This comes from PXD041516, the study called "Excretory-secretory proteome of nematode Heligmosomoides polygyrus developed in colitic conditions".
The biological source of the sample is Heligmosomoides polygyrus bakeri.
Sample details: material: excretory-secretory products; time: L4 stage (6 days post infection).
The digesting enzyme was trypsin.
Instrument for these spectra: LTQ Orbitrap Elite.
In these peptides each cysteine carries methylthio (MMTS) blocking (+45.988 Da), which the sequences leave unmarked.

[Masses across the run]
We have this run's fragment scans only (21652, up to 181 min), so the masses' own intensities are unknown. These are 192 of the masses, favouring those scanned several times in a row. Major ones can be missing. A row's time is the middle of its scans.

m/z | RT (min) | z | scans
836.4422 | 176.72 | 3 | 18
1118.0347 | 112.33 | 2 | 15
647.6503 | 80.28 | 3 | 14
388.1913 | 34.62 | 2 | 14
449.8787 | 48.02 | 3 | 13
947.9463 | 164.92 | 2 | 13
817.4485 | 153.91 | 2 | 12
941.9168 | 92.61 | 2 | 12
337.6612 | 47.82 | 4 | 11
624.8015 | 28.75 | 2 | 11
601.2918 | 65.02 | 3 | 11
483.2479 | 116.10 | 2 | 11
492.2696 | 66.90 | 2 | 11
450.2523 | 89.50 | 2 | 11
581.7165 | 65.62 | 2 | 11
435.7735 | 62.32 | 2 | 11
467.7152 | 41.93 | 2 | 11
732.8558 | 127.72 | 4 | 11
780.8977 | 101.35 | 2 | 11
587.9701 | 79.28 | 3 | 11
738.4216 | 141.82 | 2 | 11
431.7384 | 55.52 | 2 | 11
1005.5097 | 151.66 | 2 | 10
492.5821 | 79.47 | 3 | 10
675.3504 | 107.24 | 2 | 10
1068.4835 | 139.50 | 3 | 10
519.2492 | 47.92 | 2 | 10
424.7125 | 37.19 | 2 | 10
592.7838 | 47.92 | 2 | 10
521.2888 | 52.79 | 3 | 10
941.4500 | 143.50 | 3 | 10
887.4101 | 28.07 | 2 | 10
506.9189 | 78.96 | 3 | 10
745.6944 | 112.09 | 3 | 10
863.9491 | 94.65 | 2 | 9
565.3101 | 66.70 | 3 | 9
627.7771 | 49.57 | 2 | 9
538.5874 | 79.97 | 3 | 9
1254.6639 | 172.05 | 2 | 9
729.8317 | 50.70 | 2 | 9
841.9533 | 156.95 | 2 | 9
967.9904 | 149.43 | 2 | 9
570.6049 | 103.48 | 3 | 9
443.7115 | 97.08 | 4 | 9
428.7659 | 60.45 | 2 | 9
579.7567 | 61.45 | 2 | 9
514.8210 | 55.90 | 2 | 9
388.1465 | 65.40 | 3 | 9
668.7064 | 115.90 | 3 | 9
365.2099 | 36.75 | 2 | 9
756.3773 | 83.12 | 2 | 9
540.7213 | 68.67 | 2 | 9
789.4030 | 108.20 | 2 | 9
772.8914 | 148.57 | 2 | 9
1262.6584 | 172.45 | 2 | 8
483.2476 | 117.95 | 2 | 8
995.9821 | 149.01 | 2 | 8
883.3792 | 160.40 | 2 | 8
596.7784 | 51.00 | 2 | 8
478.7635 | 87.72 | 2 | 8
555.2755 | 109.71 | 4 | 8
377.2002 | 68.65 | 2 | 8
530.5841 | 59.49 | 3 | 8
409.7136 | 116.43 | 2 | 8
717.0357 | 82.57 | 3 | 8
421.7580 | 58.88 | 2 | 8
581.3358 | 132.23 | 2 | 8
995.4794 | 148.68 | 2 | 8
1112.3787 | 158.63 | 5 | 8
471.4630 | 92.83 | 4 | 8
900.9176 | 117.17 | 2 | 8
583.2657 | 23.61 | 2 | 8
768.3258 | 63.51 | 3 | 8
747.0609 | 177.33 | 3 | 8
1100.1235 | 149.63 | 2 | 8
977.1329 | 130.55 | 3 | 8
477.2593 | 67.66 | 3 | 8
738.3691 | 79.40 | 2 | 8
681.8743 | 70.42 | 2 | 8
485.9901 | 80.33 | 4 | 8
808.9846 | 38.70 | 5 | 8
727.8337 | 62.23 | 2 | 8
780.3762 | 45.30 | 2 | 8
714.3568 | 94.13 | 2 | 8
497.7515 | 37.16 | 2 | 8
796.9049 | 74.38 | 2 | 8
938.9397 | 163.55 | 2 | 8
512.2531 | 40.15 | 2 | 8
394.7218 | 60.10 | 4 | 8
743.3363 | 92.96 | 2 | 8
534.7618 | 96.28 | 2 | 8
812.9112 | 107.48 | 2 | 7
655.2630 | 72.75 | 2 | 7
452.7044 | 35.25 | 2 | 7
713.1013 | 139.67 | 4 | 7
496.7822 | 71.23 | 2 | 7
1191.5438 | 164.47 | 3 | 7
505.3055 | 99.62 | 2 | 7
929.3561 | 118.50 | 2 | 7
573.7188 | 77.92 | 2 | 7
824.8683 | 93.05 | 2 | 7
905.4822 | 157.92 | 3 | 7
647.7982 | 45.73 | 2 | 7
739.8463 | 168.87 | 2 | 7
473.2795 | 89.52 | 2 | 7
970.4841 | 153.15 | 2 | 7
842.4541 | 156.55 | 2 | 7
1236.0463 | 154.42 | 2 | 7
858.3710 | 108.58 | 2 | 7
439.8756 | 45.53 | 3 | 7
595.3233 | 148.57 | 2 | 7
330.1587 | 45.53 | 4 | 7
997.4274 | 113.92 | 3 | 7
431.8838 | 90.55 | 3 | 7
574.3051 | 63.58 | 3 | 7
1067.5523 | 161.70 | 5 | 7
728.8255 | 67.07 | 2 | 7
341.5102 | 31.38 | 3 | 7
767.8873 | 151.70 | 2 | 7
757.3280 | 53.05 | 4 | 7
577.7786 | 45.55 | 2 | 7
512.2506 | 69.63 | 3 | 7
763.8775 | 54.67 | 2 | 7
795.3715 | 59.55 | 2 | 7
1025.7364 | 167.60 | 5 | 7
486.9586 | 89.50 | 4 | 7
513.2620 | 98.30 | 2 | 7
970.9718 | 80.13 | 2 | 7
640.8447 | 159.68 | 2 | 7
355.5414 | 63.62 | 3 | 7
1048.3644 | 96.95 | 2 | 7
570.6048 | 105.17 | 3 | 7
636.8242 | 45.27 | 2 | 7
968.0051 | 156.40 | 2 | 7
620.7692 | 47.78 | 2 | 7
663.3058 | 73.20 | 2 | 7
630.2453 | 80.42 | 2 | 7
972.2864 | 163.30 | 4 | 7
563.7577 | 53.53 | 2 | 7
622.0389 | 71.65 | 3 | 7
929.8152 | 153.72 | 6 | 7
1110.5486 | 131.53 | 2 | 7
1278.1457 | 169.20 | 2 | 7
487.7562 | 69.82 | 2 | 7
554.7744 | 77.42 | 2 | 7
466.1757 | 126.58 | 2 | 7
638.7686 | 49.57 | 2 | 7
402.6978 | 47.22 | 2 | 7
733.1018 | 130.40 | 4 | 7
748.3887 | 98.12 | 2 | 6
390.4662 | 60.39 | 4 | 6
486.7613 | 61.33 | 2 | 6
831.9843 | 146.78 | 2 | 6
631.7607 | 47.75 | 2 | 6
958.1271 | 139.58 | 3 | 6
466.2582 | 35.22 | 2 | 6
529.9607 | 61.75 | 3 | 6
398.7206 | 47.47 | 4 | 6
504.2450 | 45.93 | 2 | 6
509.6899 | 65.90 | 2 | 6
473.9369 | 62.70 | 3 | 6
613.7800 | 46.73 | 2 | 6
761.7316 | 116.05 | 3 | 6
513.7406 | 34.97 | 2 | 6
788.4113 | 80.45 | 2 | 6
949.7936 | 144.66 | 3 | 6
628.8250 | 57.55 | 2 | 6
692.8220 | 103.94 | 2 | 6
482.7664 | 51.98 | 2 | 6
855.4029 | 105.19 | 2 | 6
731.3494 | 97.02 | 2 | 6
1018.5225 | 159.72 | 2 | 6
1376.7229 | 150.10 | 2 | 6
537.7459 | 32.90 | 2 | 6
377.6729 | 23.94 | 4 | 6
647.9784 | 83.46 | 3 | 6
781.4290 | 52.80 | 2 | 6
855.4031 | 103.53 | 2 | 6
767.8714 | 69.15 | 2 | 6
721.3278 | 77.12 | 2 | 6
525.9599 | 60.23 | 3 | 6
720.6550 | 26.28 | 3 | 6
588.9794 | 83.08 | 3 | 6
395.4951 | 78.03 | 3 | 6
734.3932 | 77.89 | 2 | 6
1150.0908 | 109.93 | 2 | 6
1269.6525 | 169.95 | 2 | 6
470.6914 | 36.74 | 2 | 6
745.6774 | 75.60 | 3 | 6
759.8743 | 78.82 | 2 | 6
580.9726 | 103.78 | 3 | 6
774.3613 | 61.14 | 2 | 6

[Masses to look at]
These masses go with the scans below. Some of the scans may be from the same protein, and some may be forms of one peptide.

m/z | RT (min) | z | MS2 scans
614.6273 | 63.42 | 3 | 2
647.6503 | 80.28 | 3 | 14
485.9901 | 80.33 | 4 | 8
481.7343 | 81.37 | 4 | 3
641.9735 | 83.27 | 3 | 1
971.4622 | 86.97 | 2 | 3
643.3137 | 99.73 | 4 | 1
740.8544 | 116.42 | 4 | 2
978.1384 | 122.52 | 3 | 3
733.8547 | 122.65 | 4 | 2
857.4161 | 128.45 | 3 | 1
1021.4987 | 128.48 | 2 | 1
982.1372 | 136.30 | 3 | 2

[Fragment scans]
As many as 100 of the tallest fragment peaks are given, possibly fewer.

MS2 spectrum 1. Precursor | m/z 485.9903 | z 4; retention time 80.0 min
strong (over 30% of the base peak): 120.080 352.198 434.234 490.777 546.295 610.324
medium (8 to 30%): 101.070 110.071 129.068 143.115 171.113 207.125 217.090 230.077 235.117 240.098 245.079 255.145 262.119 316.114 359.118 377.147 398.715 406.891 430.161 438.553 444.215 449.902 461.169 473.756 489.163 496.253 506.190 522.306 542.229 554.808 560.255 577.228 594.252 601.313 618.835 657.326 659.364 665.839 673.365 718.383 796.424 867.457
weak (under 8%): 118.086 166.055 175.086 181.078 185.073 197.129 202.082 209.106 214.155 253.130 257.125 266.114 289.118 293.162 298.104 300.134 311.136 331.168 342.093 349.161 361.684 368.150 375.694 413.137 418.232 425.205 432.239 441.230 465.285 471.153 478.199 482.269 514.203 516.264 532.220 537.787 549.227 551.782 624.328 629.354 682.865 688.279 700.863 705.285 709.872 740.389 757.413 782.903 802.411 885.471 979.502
Ions assigned: 120.08 -> imm(F), 352.20 -> y3, 490.78 -> y9++, 610.32 -> y11-NH3++, 546.30 -> y10-NH3++, 434.23 -> y8++, 506.19 -> b4, 101.07 -> imm(Q), 554.81 -> y10++, 377.15 -> b3, 398.72 -> y7++, 245.08 -> int(DE), 618.84 -> y11++, 659.36 -> y6, 262.12 -> b2, 577.23 -> b5, 110.07 -> imm(H), 522.31 -> y5, 255.15 -> y2, 718.38 -> y13++, 207.13 -> int(PH-CO), 230.08 -> int(ND), 235.12 -> int(PH), 867.46 -> y8, 359.12 -> int(NDE), 316.11 -> int(DEA), 430.16 -> int(NDEA), 489.16 -> b4-NH3, 171.11 -> int(GL), 796.42 -> y7, 682.87 -> y12++, 705.29 -> b6, 257.13 -> int(QQ), 209.11 -> int(AH), 709.87 -> y13-NH3++, 782.90 -> y14++, 202.08 -> int(ND-CO), 465.29 -> y4, 118.09 -> y1, 298.10 -> int(DEA-H2O)
Peptide call: FNDEAQQQLAHHGLPHV, almost certain, 99%
From: GLOBIN domain-containing protein (HPBE_LOCUS8958, A0A183FNA3)

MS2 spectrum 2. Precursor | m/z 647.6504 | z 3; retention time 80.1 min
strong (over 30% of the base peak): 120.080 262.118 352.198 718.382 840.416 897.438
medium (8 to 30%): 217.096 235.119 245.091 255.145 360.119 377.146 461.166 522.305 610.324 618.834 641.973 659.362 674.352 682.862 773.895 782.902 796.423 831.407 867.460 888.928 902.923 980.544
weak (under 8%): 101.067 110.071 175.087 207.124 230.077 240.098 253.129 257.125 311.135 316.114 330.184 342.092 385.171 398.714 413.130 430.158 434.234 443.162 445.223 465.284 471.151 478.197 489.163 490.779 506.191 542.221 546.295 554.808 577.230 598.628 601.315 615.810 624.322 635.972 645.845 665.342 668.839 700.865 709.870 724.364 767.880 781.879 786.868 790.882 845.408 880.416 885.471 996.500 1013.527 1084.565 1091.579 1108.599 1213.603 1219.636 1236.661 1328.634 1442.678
The same neutral mass as scan 1, in a different charge state and at about the same time. The peaks in common include scan 1's y8, y8++, y9++, y10++, y11++, y12++, y13++ and y14++.
Ions assigned: 120.08 -> imm(F), 840.42 -> y15++, 352.20 -> y3, 718.38 -> y13++, 897.44 -> y16++, 262.12 -> b2, 782.90 -> y14++, 674.35 -> y12-NH3++, 682.86 -> y12++, 377.15 -> b3, 245.09 -> b2-NH3, 618.83 -> y11++, 610.32 -> y11-NH3++, 659.36 -> y6, 235.12 -> int(PH), 888.93 -> y16-NH3++, 255.15 -> y2, 867.46 -> y8, 796.42 -> y7, 522.31 -> y5, 831.41 -> y15-H2O++, 360.12 -> b3-NH3, 773.90 -> y14-H2O++, 641.97 -> precursor-NH3+++, 980.54 -> y9, 230.08 -> int(ND), 207.12 -> int(PH-CO), 554.81 -> y10++, 709.87 -> y13-NH3++, 434.23 -> y8++, 546.30 -> y10-NH3++, 489.16 -> b4-NH3, 1108.60 -> y10, 506.19 -> b4, 490.78 -> y9++, 110.07 -> imm(H), 316.11 -> int(DEA), 257.13 -> int(QQ), 398.71 -> y7++, 1236.66 -> y11, 430.16 -> int(NDEA), 598.63 -> y16+++, 786.87 -> b14-NH3++, 1091.58 -> y10-NH3, 330.18 -> y6++, 478.20 -> a4, 465.28 -> y4, 577.23 -> b5, 1219.64 -> y11-NH3
Peptide call: FNDEAQQQLAHHGLPHV, almost certain, 99%
From: GLOBIN domain-containing protein (HPBE_LOCUS8958, A0A183FNA3)

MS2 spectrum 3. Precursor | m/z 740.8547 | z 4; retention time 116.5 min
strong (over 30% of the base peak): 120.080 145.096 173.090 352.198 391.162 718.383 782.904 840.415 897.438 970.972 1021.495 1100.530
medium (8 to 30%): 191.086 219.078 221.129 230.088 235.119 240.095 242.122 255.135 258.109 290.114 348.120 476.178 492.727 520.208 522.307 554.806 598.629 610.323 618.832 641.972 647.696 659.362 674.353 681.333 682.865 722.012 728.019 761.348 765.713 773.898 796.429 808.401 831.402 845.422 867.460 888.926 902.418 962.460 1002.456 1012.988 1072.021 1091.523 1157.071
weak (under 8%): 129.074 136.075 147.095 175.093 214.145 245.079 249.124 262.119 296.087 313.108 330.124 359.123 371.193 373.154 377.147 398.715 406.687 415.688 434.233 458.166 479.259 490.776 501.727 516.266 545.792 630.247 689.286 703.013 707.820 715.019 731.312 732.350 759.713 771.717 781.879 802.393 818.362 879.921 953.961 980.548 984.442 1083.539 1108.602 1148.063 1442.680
Against scan 1, this peptide measures about 1019.46 Da heavier. Shared peaks include scan 1's y8, y8++, y9++, y10++, y11++, y12++, y13++ and y14++.
Ions assigned: 897.44 -> y16++, 352.20 -> y3, 718.38 -> y13++, 840.42 -> y15++, 173.09 -> b2, 970.97 -> y17++, 120.08 -> imm(F), 145.10 -> a2, 782.90 -> y14++, 1100.53 -> y20++, 1021.50 -> y18++, 391.16 -> b3, 682.87 -> y12++, 888.93 -> y16-NH3++, 674.35 -> y12-NH3++, 258.11 -> int(EQ), 618.83 -> y11++, 962.46 -> y17-NH3++, 348.12 -> int(W[+31.9898]E), 1157.07 -> y21++, 659.36 -> y6, 1091.52 -> y20-H2O++, 610.32 -> y11-NH3++, 773.90 -> y14-H2O++, 867.46 -> y8, 221.13 -> int(TF-CO), 761.35 -> b6, 235.12 -> int(PH), 1072.02 -> y19++, 522.31 -> y5, 796.43 -> y7, 290.11 -> int(AW[+31.9898]), 598.63 -> y16+++, 1002.46 -> b9-H2O, 520.21 -> b4, 1012.99 -> y18-NH3++, 554.81 -> y10++, 476.18 -> int(W[+31.9898]EQ), 681.33 -> y18+++, 980.55 -> y9, 771.72 -> y21+++, 262.12 -> int(FN), 490.78 -> y9++, 249.12 -> int(TF), 1148.06 -> y21-H2O++, 434.23 -> y8++, 359.12 -> int(NDE), 371.19 -> int(EQL), 715.02 -> y19+++, 479.26 -> y13+++, 458.17 -> int(W[+31.9898]EQ-H2O), 630.25 -> b5-H2O, 1108.60 -> y10, 373.15 -> b3-H2O, 818.36 -> b7, 245.08 -> int(DE), 377.15 -> int(FND), 398.72 -> y7++
Peptide call: TAW[+31.9898]EQLGTTFNDEAQQQLAHHGLPHV, highly likely, 90%
From: GLOBIN domain-containing protein (HPBE_LOCUS8958, A0A183FNA3)

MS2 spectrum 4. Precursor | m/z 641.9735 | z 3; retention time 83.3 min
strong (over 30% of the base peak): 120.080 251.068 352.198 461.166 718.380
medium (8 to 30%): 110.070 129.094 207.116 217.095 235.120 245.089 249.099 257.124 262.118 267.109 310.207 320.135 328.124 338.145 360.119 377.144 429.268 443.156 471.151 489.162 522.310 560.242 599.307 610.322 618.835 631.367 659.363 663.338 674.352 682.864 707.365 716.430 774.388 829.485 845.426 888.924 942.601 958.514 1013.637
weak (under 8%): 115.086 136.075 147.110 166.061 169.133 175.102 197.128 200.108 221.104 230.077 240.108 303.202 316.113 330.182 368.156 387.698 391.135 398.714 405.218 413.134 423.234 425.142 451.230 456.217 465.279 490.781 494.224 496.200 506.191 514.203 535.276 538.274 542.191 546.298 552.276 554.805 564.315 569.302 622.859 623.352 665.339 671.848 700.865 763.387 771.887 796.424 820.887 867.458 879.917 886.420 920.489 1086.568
Ions assigned: none made
Peptide call: unassigned

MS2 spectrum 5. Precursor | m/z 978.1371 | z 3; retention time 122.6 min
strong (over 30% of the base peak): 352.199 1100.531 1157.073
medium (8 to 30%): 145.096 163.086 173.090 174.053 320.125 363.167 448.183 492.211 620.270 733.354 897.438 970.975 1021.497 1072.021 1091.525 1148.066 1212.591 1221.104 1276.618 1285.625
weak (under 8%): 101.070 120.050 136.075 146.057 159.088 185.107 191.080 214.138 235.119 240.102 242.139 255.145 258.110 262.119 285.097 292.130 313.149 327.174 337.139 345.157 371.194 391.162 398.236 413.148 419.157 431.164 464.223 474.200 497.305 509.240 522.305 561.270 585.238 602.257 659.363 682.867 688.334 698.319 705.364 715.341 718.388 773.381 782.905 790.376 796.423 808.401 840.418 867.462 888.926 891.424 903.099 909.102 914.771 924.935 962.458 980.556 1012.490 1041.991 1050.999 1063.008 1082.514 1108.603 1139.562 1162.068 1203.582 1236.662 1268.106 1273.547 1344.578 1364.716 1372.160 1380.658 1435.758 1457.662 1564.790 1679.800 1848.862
Relative to scan 3, this peptide measures about 28.00 Da lighter. Recurring here: scan 3's y14++, y15++, y16++, y17++, y18++, y19++, y20++ and y21++. Shifted by that mass: that scan's b3 to 363.17, b4 to 492.21, b6 to 733.35, b7 to 790.38.
Ions assigned: 1100.53 -> y20++, 1157.07 -> y21++, 352.20 -> y3, 1212.59 -> y22-NH3++, 1021.50 -> y18++, 173.09 -> b2, 1221.10 -> y22++, 1072.02 -> y19++, 1285.63 -> y23++, 970.98 -> y17++, 1091.53 -> y20-H2O++, 492.21 -> b4, 363.17 -> b3, 145.10 -> a2, 320.13 -> int(W[+3.9949]E), 620.27 -> b5, 897.44 -> y16++, 733.35 -> b6, 448.18 -> int(W[+3.9949]EQ), 1148.07 -> y21-H2O++, 1276.62 -> y23-H2O++, 659.36 -> y6, 522.31 -> y5, 867.46 -> y8, 796.42 -> y7, 235.12 -> int(PH), 602.26 -> b5-H2O, 715.34 -> b6-H2O, 255.15 -> y2, 782.91 -> y14++, 262.12 -> int(AW[+3.9949]), 840.42 -> y15++, 474.20 -> b4-H2O, 1380.66 -> y24++, 258.11 -> int(EQ), 1012.49 -> y18-H2O++, 1108.60 -> y10, 1063.01 -> y19-H2O++, 1236.66 -> y11, 718.39 -> y13++, 1435.76 -> y13, 1364.72 -> y12, 962.46 -> y17-NH3++, 1372.16 -> y24-NH3++, 561.27 -> int(W[+3.9949]EQL), 345.16 -> b3-H2O, 790.38 -> b7, 391.16 -> int(AW[+3.9949]E), 292.13 -> int(W[+3.9949]E-CO), 101.07 -> imm(Q), 1564.79 -> y14, 682.87 -> y12++, 891.42 -> b8, 371.19 -> int(EQL), 888.93 -> y16-NH3++
Peptide call: TAW[+3.9949]EQLGTTFNDEAQQQLAHHGLPHV, highly likely, 90%
From: GLOBIN domain-containing protein (HPBE_LOCUS8958, A0A183FNA3)

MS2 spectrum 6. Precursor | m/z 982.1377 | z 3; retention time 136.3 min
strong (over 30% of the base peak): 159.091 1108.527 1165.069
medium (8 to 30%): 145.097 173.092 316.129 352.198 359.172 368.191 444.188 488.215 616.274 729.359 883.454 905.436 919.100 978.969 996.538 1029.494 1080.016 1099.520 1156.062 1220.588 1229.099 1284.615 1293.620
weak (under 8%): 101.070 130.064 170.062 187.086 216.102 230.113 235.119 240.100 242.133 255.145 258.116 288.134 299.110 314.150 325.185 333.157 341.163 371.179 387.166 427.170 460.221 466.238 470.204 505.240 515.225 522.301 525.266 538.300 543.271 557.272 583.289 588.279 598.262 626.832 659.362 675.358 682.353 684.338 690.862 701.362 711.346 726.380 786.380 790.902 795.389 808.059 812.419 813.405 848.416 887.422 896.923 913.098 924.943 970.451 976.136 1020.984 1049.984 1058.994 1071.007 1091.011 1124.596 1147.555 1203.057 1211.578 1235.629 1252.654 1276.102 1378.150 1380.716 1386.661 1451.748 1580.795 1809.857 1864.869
Ions assigned: 1108.53 -> y20++, 159.09 -> imm(W), 1165.07 -> y21++, 352.20 -> y3, 359.17 -> b3, 1220.59 -> y22-NH3++, 316.13 -> int(WE), 1029.49 -> y18++, 1099.52 -> y20-H2O++, 444.19 -> int(WEQ), 488.22 -> b4, 1080.02 -> y19++, 978.97 -> y17++, 1293.62 -> y23++, 1229.10 -> y22++, 616.27 -> b5, 729.36 -> b6, 905.44 -> y16++, 1284.62 -> y23-H2O++, 1156.06 -> y21-H2O++, 883.45 -> y8, 173.09 -> b2, 145.10 -> a2, 996.54 -> y9, 711.35 -> b6-H2O, 812.42 -> y7, 1386.66 -> y24++, 1124.60 -> y10, 848.42 -> y15++, 288.13 -> int(WE-CO), 1252.65 -> y11, 659.36 -> y6, 235.12 -> int(PH), 598.26 -> b5-H2O, 1451.75 -> y13, 522.30 -> y5, 790.90 -> y14++, 470.20 -> b4-H2O, 255.15 -> y2, 1020.98 -> y18-NH3++, 557.27 -> int(WEQL), 1380.72 -> y12, 1071.01 -> y19-H2O++, 460.22 -> a4, 701.36 -> a6, 726.38 -> y13++, 101.07 -> imm(Q), 976.14 -> precursor-H2O+++, 387.17 -> int(AWE), 1235.63 -> y11-NH3, 1580.80 -> y14, 786.38 -> b7, 896.92 -> y16-NH3++, 682.35 -> y12-NH3++, 1809.86 -> y16, 341.16 -> b3-H2O, 626.83 -> y11++, 588.28 -> a5, 1203.06 -> b21-H2O++, 466.24 -> int(QLAH[+15.9949]), 690.86 -> y12++, 515.23 -> int(AWEQ), 1378.15 -> y24-NH3++, 887.42 -> b8
Peptide call: TAWEQLGTTFNDEAQQQLAH[+15.9949]HGLPHV, less likely, 35%; else TAWEQLGTTFNDEAQQQLAHH[+15.9949]GLPHV, less likely, 20%; else TAWEQLGTTFNDEAQQQLAHHGLP[+15.9949]HV, less likely, 15%; else other, less likely, 30%
Positional isomers that this scan does not fully resolve.
From: GLOBIN domain-containing protein (HPBE_LOCUS8958, A0A183FNA3), if the peptide is right

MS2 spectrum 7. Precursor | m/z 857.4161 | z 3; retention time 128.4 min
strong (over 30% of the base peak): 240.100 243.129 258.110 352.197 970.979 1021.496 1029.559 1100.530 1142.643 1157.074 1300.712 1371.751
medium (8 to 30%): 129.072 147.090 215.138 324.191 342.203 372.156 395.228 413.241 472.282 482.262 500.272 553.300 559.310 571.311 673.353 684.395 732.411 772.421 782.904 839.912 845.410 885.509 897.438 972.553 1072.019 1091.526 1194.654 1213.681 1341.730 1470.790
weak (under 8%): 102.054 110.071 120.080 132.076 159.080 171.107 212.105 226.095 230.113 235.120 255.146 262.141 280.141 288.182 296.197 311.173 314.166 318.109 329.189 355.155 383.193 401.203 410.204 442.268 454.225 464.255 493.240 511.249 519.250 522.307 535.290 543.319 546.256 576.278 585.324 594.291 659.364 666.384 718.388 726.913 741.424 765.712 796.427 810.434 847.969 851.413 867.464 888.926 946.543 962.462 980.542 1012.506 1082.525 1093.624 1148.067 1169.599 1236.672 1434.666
Relative to scan 1, the neutral mass is about 629.29 Da heavier. The peaks in common include that scan's y2, y3, y5, y6, y7, y8, y13++ and y14++.
Ions assigned: 1100.53 -> y20++, 258.11 -> b2, 1157.07 -> y21++, 1021.50 -> y18++, 970.98 -> y17++, 240.10 -> b2-H2O, 352.20 -> y3, 897.44 -> y16++, 1072.02 -> y19++, 1091.53 -> y20-H2O++, 782.90 -> y14++, 659.36 -> y6, 410.20 -> b4-H2O, 1148.07 -> y21-H2O++, 867.46 -> y8, 718.39 -> y13++, 1012.51 -> y18-H2O++, 962.46 -> y17-NH3++, 796.43 -> y7, 522.31 -> y5, 102.05 -> a1, 120.08 -> imm(F), 255.15 -> y2, 980.54 -> y9, 888.93 -> y16-NH3++, 511.25 -> b5-H2O, 230.11 -> a2, 851.41 -> precursor-H2O+++, 1236.67 -> y11, 110.07 -> imm(H)
Peptide call: EQLGTTFNDEAQQQLAHHGLPHV, almost certain, 99%
From: GLOBIN domain-containing protein (HPBE_LOCUS8958, A0A183FNA3)

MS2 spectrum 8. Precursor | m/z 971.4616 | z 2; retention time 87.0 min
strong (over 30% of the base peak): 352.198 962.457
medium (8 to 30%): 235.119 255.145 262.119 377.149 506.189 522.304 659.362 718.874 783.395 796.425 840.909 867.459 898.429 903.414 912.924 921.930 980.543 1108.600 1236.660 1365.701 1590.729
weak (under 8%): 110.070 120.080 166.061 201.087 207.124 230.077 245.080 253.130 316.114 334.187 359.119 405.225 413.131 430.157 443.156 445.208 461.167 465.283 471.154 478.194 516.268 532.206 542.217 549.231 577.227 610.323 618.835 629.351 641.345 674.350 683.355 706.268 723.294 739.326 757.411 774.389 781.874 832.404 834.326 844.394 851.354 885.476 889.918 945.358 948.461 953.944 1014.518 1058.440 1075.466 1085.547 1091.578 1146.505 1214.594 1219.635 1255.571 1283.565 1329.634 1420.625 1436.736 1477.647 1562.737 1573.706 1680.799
Relative to scan 1, the neutral mass is about 0.98 Da heavier. The peaks in common include scan 1's y2, y3, y4, y5, y6, y7, y8 and y11++. Moved by the same mass, divided by the ion's charge: scan 1's b6 to 706.27, y12++ to 683.36, y13++ to 718.87, y14++ to 783.40.
Ions assigned: 352.20 -> y3, 962.46 -> precursor-H2O++, 1590.73 -> b14, 912.92 -> b16++, 235.12 -> int(PH), 659.36 -> y6, 867.46 -> y8, 255.15 -> y2, 796.43 -> y7, 522.30 -> y5, 980.54 -> y9, 840.91 -> y15++, 783.40 -> y14++, 377.15 -> b3, 718.87 -> y13++, 1236.66 -> y11, 1108.60 -> y10, 1365.70 -> y12, 506.19 -> b4, 262.12 -> b2, 1420.63 -> b12, 1283.57 -> b11, 120.08 -> imm(F), 1436.74 -> y13, 207.12 -> int(PH-CO), 706.27 -> b6, 577.23 -> b5, 1562.74 -> a14, 1091.58 -> y10-NH3, 683.36 -> y12++, 1219.64 -> y11-NH3, 465.28 -> y4, 1477.65 -> b13, 774.39 -> y14-H2O++, 834.33 -> b7, 1075.47 -> b9, 359.12 -> int(NDE), 430.16 -> int(NDEA), 316.11 -> int(DEA), 844.39 -> b15++, 334.19 -> y3-H2O, 478.19 -> a4, 618.84 -> y11++, 1146.51 -> b10, 1255.57 -> a11, 1573.71 -> b14-NH3, 549.23 -> a5, 230.08 -> int(ND), 945.36 -> b8-NH3, 739.33 -> b13++, 610.32 -> y11-NH3++, 1680.80 -> y15, 110.07 -> imm(H), 1058.44 -> b9-NH3, 405.23 -> int(HGLP), 201.09 -> int(EA)
Peptide call: FNDEAQ[+0.9840]QQLAHHGLPHV, almost certain, 99%
From: GLOBIN domain-containing protein (HPBE_LOCUS8958, A0A183FNA3)

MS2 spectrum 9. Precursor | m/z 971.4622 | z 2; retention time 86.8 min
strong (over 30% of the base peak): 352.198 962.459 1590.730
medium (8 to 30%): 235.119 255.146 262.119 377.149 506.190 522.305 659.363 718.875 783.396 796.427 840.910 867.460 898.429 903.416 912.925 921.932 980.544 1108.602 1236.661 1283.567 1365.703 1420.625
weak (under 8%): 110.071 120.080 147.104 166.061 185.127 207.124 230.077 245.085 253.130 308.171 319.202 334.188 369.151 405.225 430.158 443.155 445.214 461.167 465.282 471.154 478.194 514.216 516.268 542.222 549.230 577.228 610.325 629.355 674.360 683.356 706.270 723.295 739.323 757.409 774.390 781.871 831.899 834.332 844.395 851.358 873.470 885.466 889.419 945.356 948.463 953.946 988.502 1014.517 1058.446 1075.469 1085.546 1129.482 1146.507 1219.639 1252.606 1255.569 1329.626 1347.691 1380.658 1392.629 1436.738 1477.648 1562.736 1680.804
The same precursor as scan 8 and at about the same time. The peaks in common include scan 8's y11, y12, y12++, y13, y13++, y14++, y15 and y15++.
Ions assigned: 352.20 -> y3, 962.46 -> precursor-H2O++, 1590.73 -> b14, 912.93 -> b16++, 235.12 -> int(PH), 659.36 -> y6, 867.46 -> y8, 796.43 -> y7, 255.15 -> y2, 522.31 -> y5, 980.54 -> y9, 840.91 -> y15++, 783.40 -> y14++, 377.15 -> b3, 718.88 -> y13++, 1365.70 -> y12, 1236.66 -> y11, 1108.60 -> y10, 1420.63 -> b12, 506.19 -> b4, 262.12 -> b2, 1283.57 -> b11, 120.08 -> imm(F), 1436.74 -> y13, 577.23 -> b5, 1562.74 -> a14, 706.27 -> b6, 207.12 -> int(PH-CO), 1477.65 -> b13, 834.33 -> b7, 1219.64 -> y11-NH3, 683.36 -> y12++, 465.28 -> y4, 1075.47 -> b9, 844.40 -> b15++, 430.16 -> int(NDEA), 889.42 -> y16-NH3++, 774.39 -> y14-H2O++, 1146.51 -> b10, 831.90 -> y15-H2O++, 334.19 -> y3-H2O, 478.19 -> a4, 1255.57 -> a11, 230.08 -> int(ND), 739.32 -> b13++, 549.23 -> a5, 610.33 -> y11-NH3++, 945.36 -> b8-NH3, 110.07 -> imm(H), 1392.63 -> a12, 1680.80 -> y15, 405.23 -> int(HGLP), 1058.45 -> b9-NH3, 1129.48 -> b10-NH3, 308.17 -> int(HGL), 185.13 -> int(LA)
Peptide call: FNDEAQ[+0.9840]QQLAHHGLPHV, almost certain, 99%
From: GLOBIN domain-containing protein (HPBE_LOCUS8958, A0A183FNA3)

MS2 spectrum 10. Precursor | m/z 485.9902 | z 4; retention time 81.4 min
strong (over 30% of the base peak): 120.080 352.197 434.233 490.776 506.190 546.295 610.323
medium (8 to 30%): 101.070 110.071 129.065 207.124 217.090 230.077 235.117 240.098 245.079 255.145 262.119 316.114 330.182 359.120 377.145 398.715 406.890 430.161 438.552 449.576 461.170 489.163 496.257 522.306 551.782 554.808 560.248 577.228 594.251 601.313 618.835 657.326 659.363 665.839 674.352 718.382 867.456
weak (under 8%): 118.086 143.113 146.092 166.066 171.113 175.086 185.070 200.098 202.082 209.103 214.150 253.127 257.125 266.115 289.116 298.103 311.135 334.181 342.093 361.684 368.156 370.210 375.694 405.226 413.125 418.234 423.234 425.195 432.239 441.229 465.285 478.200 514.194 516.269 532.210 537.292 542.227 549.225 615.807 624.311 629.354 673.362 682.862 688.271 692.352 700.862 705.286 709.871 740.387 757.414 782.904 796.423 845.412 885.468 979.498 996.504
The same precursor as scan 1. Shared peaks include scan 1's y8, y8++, y9++, y10++, y11++, y12++, y13++ and y14++.
Ions assigned: 120.08 -> imm(F), 352.20 -> y3, 490.78 -> y9++, 610.32 -> y11-NH3++, 546.30 -> y10-NH3++, 434.23 -> y8++, 506.19 -> b4, 554.81 -> y10++, 101.07 -> imm(Q), 377.15 -> b3, 659.36 -> y6, 618.84 -> y11++, 674.35 -> y12-NH3++, 577.23 -> b5, 245.08 -> int(DE), 398.72 -> y7++, 262.12 -> b2, 255.15 -> y2, 110.07 -> imm(H), 522.31 -> y5, 235.12 -> int(PH), 718.38 -> y13++, 207.12 -> int(PH-CO), 867.46 -> y8, 316.11 -> int(DEA), 230.08 -> int(ND), 359.12 -> int(NDE), 330.18 -> y6++, 489.16 -> b4-NH3, 430.16 -> int(NDEA), 796.42 -> y7, 682.86 -> y12++, 705.29 -> b6, 709.87 -> y13-NH3++, 209.10 -> int(AH), 257.13 -> int(QQ), 782.90 -> y14++, 202.08 -> int(ND-CO), 405.23 -> int(HGLP), 465.29 -> y4, 118.09 -> y1, 370.21 -> y10+++, 298.10 -> int(DEA-H2O), 171.11 -> int(GL)
Peptide call: FNDEAQQQLAHHGLPHV, almost certain, 99%
From: GLOBIN domain-containing protein (HPBE_LOCUS8958, A0A183FNA3)

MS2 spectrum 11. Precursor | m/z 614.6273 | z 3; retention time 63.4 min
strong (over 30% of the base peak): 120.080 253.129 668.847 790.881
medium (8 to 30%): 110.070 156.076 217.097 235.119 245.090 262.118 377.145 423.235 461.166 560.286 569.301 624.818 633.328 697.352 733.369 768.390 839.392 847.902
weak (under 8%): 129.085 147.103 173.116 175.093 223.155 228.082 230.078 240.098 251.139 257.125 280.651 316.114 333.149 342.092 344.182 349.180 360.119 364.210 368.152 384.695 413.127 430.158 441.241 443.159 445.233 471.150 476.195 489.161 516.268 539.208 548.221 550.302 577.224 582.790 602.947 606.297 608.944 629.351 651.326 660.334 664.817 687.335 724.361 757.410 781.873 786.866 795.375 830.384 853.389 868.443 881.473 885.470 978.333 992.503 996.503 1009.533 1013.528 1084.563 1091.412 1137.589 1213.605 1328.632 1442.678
Against scan 2, this peptide measures about 99.07 Da lighter. Shared peaks include that scan's b2, b3 and b5. Shifted by that mass, divided by the ion's charge: scan 2's y2 to 156.08 (y1 here), y3 to 253.13 (y2 here), y5 to 423.24 (y4 here), y6++ to 280.65 (y5++ here), y7 to 697.35 (y6 here).
Ions assigned: 120.08 -> imm(F), 253.13 -> y2, 790.88 -> y14++, 668.85 -> y12++, 262.12 -> b2, 847.90 -> y15++, 624.82 -> y11-NH3++, 235.12 -> y2-H2O, 245.09 -> b2-NH3, 156.08 -> y1, 733.37 -> y13++, 633.33 -> y11++, 377.15 -> b3, 110.07 -> imm(H), 569.30 -> y10++, 768.39 -> y7, 839.39 -> y15-NH3++, 697.35 -> y6, 423.24 -> y4, 724.36 -> y13-H2O++, 781.87 -> y14-H2O++, 360.12 -> b3-NH3, 881.47 -> y8, 230.08 -> int(ND), 489.16 -> b4-NH3, 441.24 -> y8++, 660.33 -> y12-NH3++, 1009.53 -> y9, 1137.59 -> y10, 257.13 -> int(QQ), 384.70 -> y7++, 795.38 -> b14++, 316.11 -> int(DEA), 349.18 -> y6++, 430.16 -> int(NDEA), 445.23 -> int(HHGL), 786.87 -> b14-NH3++, 992.50 -> y9-NH3, 577.22 -> b5, 280.65 -> y5++
Peptide call: FNDEAQQQLAHHGLPH, almost certain, 99%
From: GLOBIN domain-containing protein (HPBE_LOCUS8958, A0A183FNA3)

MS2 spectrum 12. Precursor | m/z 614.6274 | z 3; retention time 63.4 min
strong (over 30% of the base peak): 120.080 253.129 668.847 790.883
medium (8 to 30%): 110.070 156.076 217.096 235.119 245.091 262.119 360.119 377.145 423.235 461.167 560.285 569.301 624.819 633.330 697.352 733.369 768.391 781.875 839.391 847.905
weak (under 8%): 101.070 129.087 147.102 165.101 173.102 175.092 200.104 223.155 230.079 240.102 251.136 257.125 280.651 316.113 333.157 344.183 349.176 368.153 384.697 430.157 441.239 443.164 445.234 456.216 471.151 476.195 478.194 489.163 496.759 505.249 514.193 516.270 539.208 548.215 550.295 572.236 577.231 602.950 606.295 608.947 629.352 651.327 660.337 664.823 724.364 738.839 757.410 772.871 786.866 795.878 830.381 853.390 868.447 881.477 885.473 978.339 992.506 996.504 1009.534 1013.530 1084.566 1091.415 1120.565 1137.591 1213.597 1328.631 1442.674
The same precursor as scan 11 and at about the same time. Shared peaks include scan 11's y9, y10, y10++, y11++, y12++, y13++, y14++ and y15++.
Ions assigned: 120.08 -> imm(F), 253.13 -> y2, 790.88 -> y14++, 668.85 -> y12++, 262.12 -> b2, 847.91 -> y15++, 624.82 -> y11-NH3++, 245.09 -> b2-NH3, 733.37 -> y13++, 156.08 -> y1, 235.12 -> y2-H2O, 377.15 -> b3, 633.33 -> y11++, 569.30 -> y10++, 110.07 -> imm(H), 768.39 -> y7, 697.35 -> y6, 839.39 -> y15-NH3++, 423.24 -> y4, 781.88 -> y14-H2O++, 360.12 -> b3-NH3, 724.36 -> y13-H2O++, 881.48 -> y8, 230.08 -> int(ND), 608.95 -> precursor-NH3+++, 441.24 -> y8++, 1009.53 -> y9, 660.34 -> y12-NH3++, 489.16 -> b4-NH3, 1137.59 -> y10, 496.76 -> y9-NH3++, 384.70 -> y7++, 349.18 -> y6++, 200.10 -> int(AQ), 257.13 -> int(QQ), 316.11 -> int(DEA), 430.16 -> int(NDEA), 101.07 -> imm(Q), 992.51 -> y9-NH3, 1120.57 -> y10-NH3, 445.23 -> int(HHGL), 786.87 -> b14-NH3++, 738.84 -> b13++, 577.23 -> b5, 280.65 -> y5++
Peptide call: FNDEAQQQLAHHGLPH, almost certain, 99%
From: GLOBIN domain-containing protein (HPBE_LOCUS8958, A0A183FNA3)

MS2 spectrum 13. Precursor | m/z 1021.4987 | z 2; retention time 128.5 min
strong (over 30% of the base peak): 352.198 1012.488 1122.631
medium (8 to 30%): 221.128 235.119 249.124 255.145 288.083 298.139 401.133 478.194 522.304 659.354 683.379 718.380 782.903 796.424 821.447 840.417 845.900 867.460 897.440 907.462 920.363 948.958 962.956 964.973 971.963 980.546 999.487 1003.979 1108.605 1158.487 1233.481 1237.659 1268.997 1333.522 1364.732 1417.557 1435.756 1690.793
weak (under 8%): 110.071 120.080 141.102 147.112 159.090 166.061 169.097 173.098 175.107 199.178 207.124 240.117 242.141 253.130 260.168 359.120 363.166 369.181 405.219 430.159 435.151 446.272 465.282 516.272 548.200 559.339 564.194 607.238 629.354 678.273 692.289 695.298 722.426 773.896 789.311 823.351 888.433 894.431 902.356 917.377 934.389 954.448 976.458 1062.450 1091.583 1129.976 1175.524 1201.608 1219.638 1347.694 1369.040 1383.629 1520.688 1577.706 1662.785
Compared with scan 1, the neutral mass is about 101.05 Da heavier. The peaks in common include that scan's y2, y3, y4, y5, y7, y8, y13++ and y14++. Moved by the same mass: that scan's b2 to 363.17 (b3 here), b3 to 478.19 (b4 here), b4 to 607.24 (b5 here), b5 to 678.27 (b6 here).
Ions assigned: 352.20 -> y3, 1012.49 -> precursor-H2O++, 962.96 -> b17++, 897.44 -> y16++, 235.12 -> int(PH), 1690.79 -> b15, 867.46 -> y8, 522.30 -> y5, 796.42 -> y7, 255.15 -> y2, 782.90 -> y14++, 980.55 -> y9, 221.13 -> a2, 718.38 -> y13++, 1108.61 -> y10, 845.90 -> b15++, 249.12 -> b2, 840.42 -> y15++, 478.19 -> b4, 1435.76 -> y13, 1520.69 -> b13, 607.24 -> b5, 1383.63 -> b12, 678.27 -> b6, 1219.64 -> y11-NH3, 888.43 -> y16-H2O++, 934.39 -> b8, 954.45 -> b17-NH3++, 773.90 -> y14-H2O++, 1091.58 -> y10-NH3, 359.12 -> int(NDE), 465.28 -> y4, 1062.45 -> b9, 1577.71 -> b14, 207.12 -> int(PH-CO), 789.31 -> b7-NH3, 1662.79 -> y15-NH3, 1347.69 -> y12-NH3, 1175.52 -> b10, 363.17 -> b3, 120.08 -> imm(F), 894.43 -> b16++, 430.16 -> int(NDEA), 110.07 -> imm(H)
Peptide call: TFNDEAQQQLAHHGLPHV, almost certain, 99%
From: GLOBIN domain-containing protein (HPBE_LOCUS8958, A0A183FNA3)

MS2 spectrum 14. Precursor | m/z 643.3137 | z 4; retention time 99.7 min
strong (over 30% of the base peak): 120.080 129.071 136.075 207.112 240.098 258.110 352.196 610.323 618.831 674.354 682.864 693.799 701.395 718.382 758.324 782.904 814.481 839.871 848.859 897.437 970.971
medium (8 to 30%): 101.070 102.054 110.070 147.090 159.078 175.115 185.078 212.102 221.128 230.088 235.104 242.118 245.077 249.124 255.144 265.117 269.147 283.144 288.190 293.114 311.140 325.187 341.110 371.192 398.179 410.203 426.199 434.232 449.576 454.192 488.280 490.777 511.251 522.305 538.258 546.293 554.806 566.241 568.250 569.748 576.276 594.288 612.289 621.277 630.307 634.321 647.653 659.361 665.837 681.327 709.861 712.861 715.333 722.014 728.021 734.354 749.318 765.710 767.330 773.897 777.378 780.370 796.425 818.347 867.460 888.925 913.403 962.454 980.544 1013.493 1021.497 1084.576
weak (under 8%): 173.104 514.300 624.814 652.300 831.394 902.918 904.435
Same neutral mass as scan 7, in a different charge state, but 29 min earlier. Recurring here: scan 7's y7, y8, y9, y13++, y14++, y16++, y17++ and y18++.
Ions assigned: 718.38 -> y13++, 897.44 -> y16++, 352.20 -> y3, 120.08 -> imm(F), 240.10 -> b2-H2O, 674.35 -> y12-NH3++, 258.11 -> b2, 618.83 -> y11++, 682.86 -> y12++, 970.97 -> y17++, 782.90 -> y14++, 610.32 -> y11-NH3++, 888.93 -> y16-NH3++, 221.13 -> int(TF-CO), 612.29 -> b6-H2O, 1021.50 -> y18++, 102.05 -> a1, 867.46 -> y8, 773.90 -> y14-H2O++, 255.14 -> y2, 659.36 -> y6, 709.86 -> y13-NH3++, 681.33 -> y18+++, 647.65 -> y17+++, 554.81 -> y10++, 962.45 -> y17-NH3++, 511.25 -> b5-H2O, 522.31 -> y5, 490.78 -> y9++, 796.43 -> y7, 110.07 -> imm(H), 249.12 -> int(TF), 546.29 -> y10-NH3++, 245.08 -> int(DE), 630.31 -> b6, 159.08 -> int(GT), 980.54 -> y9, 410.20 -> b4-H2O, 101.07 -> imm(Q), 777.38 -> b7, 371.19 -> b3, 434.23 -> y8++
Peptide call: EQLGTTFNDEAQQQLAHHGLPHV, almost certain, 99%
From: GLOBIN domain-containing protein (HPBE_LOCUS8958, A0A183FNA3)

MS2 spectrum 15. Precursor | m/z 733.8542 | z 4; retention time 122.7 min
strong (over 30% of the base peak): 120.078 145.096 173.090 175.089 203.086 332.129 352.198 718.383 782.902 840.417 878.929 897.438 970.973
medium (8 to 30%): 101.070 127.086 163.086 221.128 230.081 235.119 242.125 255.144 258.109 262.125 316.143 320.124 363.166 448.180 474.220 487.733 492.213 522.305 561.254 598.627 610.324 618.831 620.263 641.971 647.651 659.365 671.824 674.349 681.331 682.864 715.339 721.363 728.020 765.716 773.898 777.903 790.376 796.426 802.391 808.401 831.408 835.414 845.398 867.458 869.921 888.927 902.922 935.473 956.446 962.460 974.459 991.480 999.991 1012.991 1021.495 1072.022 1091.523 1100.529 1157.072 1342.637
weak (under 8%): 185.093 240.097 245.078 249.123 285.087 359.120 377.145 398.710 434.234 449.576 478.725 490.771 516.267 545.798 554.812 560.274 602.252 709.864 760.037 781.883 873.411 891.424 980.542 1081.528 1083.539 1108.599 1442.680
The same neutral mass as scan 5, in a different charge state and at about the same time. Recurring here: that scan's y14++, y15++, y16++, y17++, y18++, y19++, y20++ and y21++.
Ions assigned: 897.44 -> y16++, 352.20 -> y3, 840.42 -> y15++, 718.38 -> y13++, 120.08 -> imm(F), 970.97 -> y17++, 173.09 -> b2, 145.10 -> a2, 782.90 -> y14++, 1100.53 -> y20++, 1021.50 -> y18++, 674.35 -> y12-NH3++, 682.86 -> y12++, 888.93 -> y16-NH3++, 618.83 -> y11++, 962.46 -> y17-NH3++, 610.32 -> y11-NH3++, 363.17 -> b3, 221.13 -> int(TF-CO), 492.21 -> b4, 1091.52 -> y20-H2O++, 773.90 -> y14-H2O++, 796.43 -> y7, 659.37 -> y6, 647.65 -> y17+++, 867.46 -> y8, 620.26 -> b5, 255.14 -> y2, 235.12 -> int(PH), 320.12 -> int(W[+3.9949]E), 522.31 -> y5, 974.46 -> b9-H2O, 715.34 -> b6-H2O, 1157.07 -> y21++, 448.18 -> int(W[+3.9949]EQ), 1012.99 -> y18-NH3++, 598.63 -> y16+++, 1072.02 -> y19++, 258.11 -> int(EQ), 101.07 -> imm(Q), 681.33 -> y18+++, 831.41 -> y15-H2O++, 790.38 -> b7, 554.81 -> y10++, 980.54 -> y9, 240.10 -> int(EQ-H2O), 873.41 -> b8-H2O, 709.86 -> y13-NH3++, 434.23 -> y8++, 249.12 -> int(TF), 891.42 -> b8, 490.77 -> y9++, 602.25 -> b5-H2O, 1108.60 -> y10, 398.71 -> y7++, 245.08 -> int(DE), 377.15 -> int(FND), 359.12 -> int(NDE)
Peptide call: TAW[+3.9949]EQLGTTFNDEAQQQLAHHGLPHV, highly likely, 90%
From: GLOBIN domain-containing protein (HPBE_LOCUS8958, A0A183FNA3)

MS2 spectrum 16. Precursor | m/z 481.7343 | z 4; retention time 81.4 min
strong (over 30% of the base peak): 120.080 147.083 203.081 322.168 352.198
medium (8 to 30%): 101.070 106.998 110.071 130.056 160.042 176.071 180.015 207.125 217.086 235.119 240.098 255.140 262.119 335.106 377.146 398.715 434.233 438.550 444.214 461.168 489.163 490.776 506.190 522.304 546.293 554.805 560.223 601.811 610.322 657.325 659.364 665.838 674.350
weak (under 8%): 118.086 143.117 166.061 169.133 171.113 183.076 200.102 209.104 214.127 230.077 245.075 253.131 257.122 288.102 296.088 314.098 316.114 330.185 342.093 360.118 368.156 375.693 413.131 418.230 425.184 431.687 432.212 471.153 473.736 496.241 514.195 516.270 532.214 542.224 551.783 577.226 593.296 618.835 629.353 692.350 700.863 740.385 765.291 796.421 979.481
Ions assigned: none made
Peptide call: no peptide assigned

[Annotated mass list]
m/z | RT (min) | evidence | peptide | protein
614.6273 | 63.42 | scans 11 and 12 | FNDEAQQQLAHHGLPH | GLOBIN domain-containing protein (A0A183FNA3)
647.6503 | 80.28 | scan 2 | FNDEAQQQLAHHGLPHV | GLOBIN domain-containing protein (A0A183FNA3)
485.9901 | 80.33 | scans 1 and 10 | FNDEAQQQLAHHGLPHV | GLOBIN domain-containing protein (A0A183FNA3)
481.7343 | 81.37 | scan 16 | not assigned | -
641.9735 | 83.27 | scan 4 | not assigned | -
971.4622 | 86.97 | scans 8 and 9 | FNDEAQ[+0.9840]QQLAHHGLPHV | GLOBIN domain-containing protein (A0A183FNA3)
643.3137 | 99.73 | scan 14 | EQLGTTFNDEAQQQLAHHGLPHV | GLOBIN domain-containing protein (A0A183FNA3)
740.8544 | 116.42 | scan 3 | TAW[+31.9898]EQLGTTFNDEAQQQLAHHGLPHV | GLOBIN domain-containing protein (A0A183FNA3)
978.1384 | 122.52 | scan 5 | TAW[+3.9949]EQLGTTFNDEAQQQLAHHGLPHV | GLOBIN domain-containing protein (A0A183FNA3)
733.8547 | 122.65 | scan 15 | TAW[+3.9949]EQLGTTFNDEAQQQLAHHGLPHV | GLOBIN domain-containing protein (A0A183FNA3)
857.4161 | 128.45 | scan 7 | EQLGTTFNDEAQQQLAHHGLPHV | GLOBIN domain-containing protein (A0A183FNA3)
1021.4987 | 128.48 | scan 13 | TFNDEAQQQLAHHGLPHV | GLOBIN domain-containing protein (A0A183FNA3)
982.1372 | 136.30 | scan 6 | TAWEQLGTTFNDEAQQQLAH[+15.9949]HGLPHV (only a guess) | GLOBIN domain-containing protein (A0A183FNA3), if the peptide is right

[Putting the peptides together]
- Scans 1, 2, 3, 5, 7, 8, 9, 10, 11, 12, 13, 14 and 15: 5 peptides of GLOBIN domain-containing protein (HPBE_LOCUS8958, A0A183FNA3). These scans cover residues 151-176 of its 176 residues. Scan 6 may belong here too.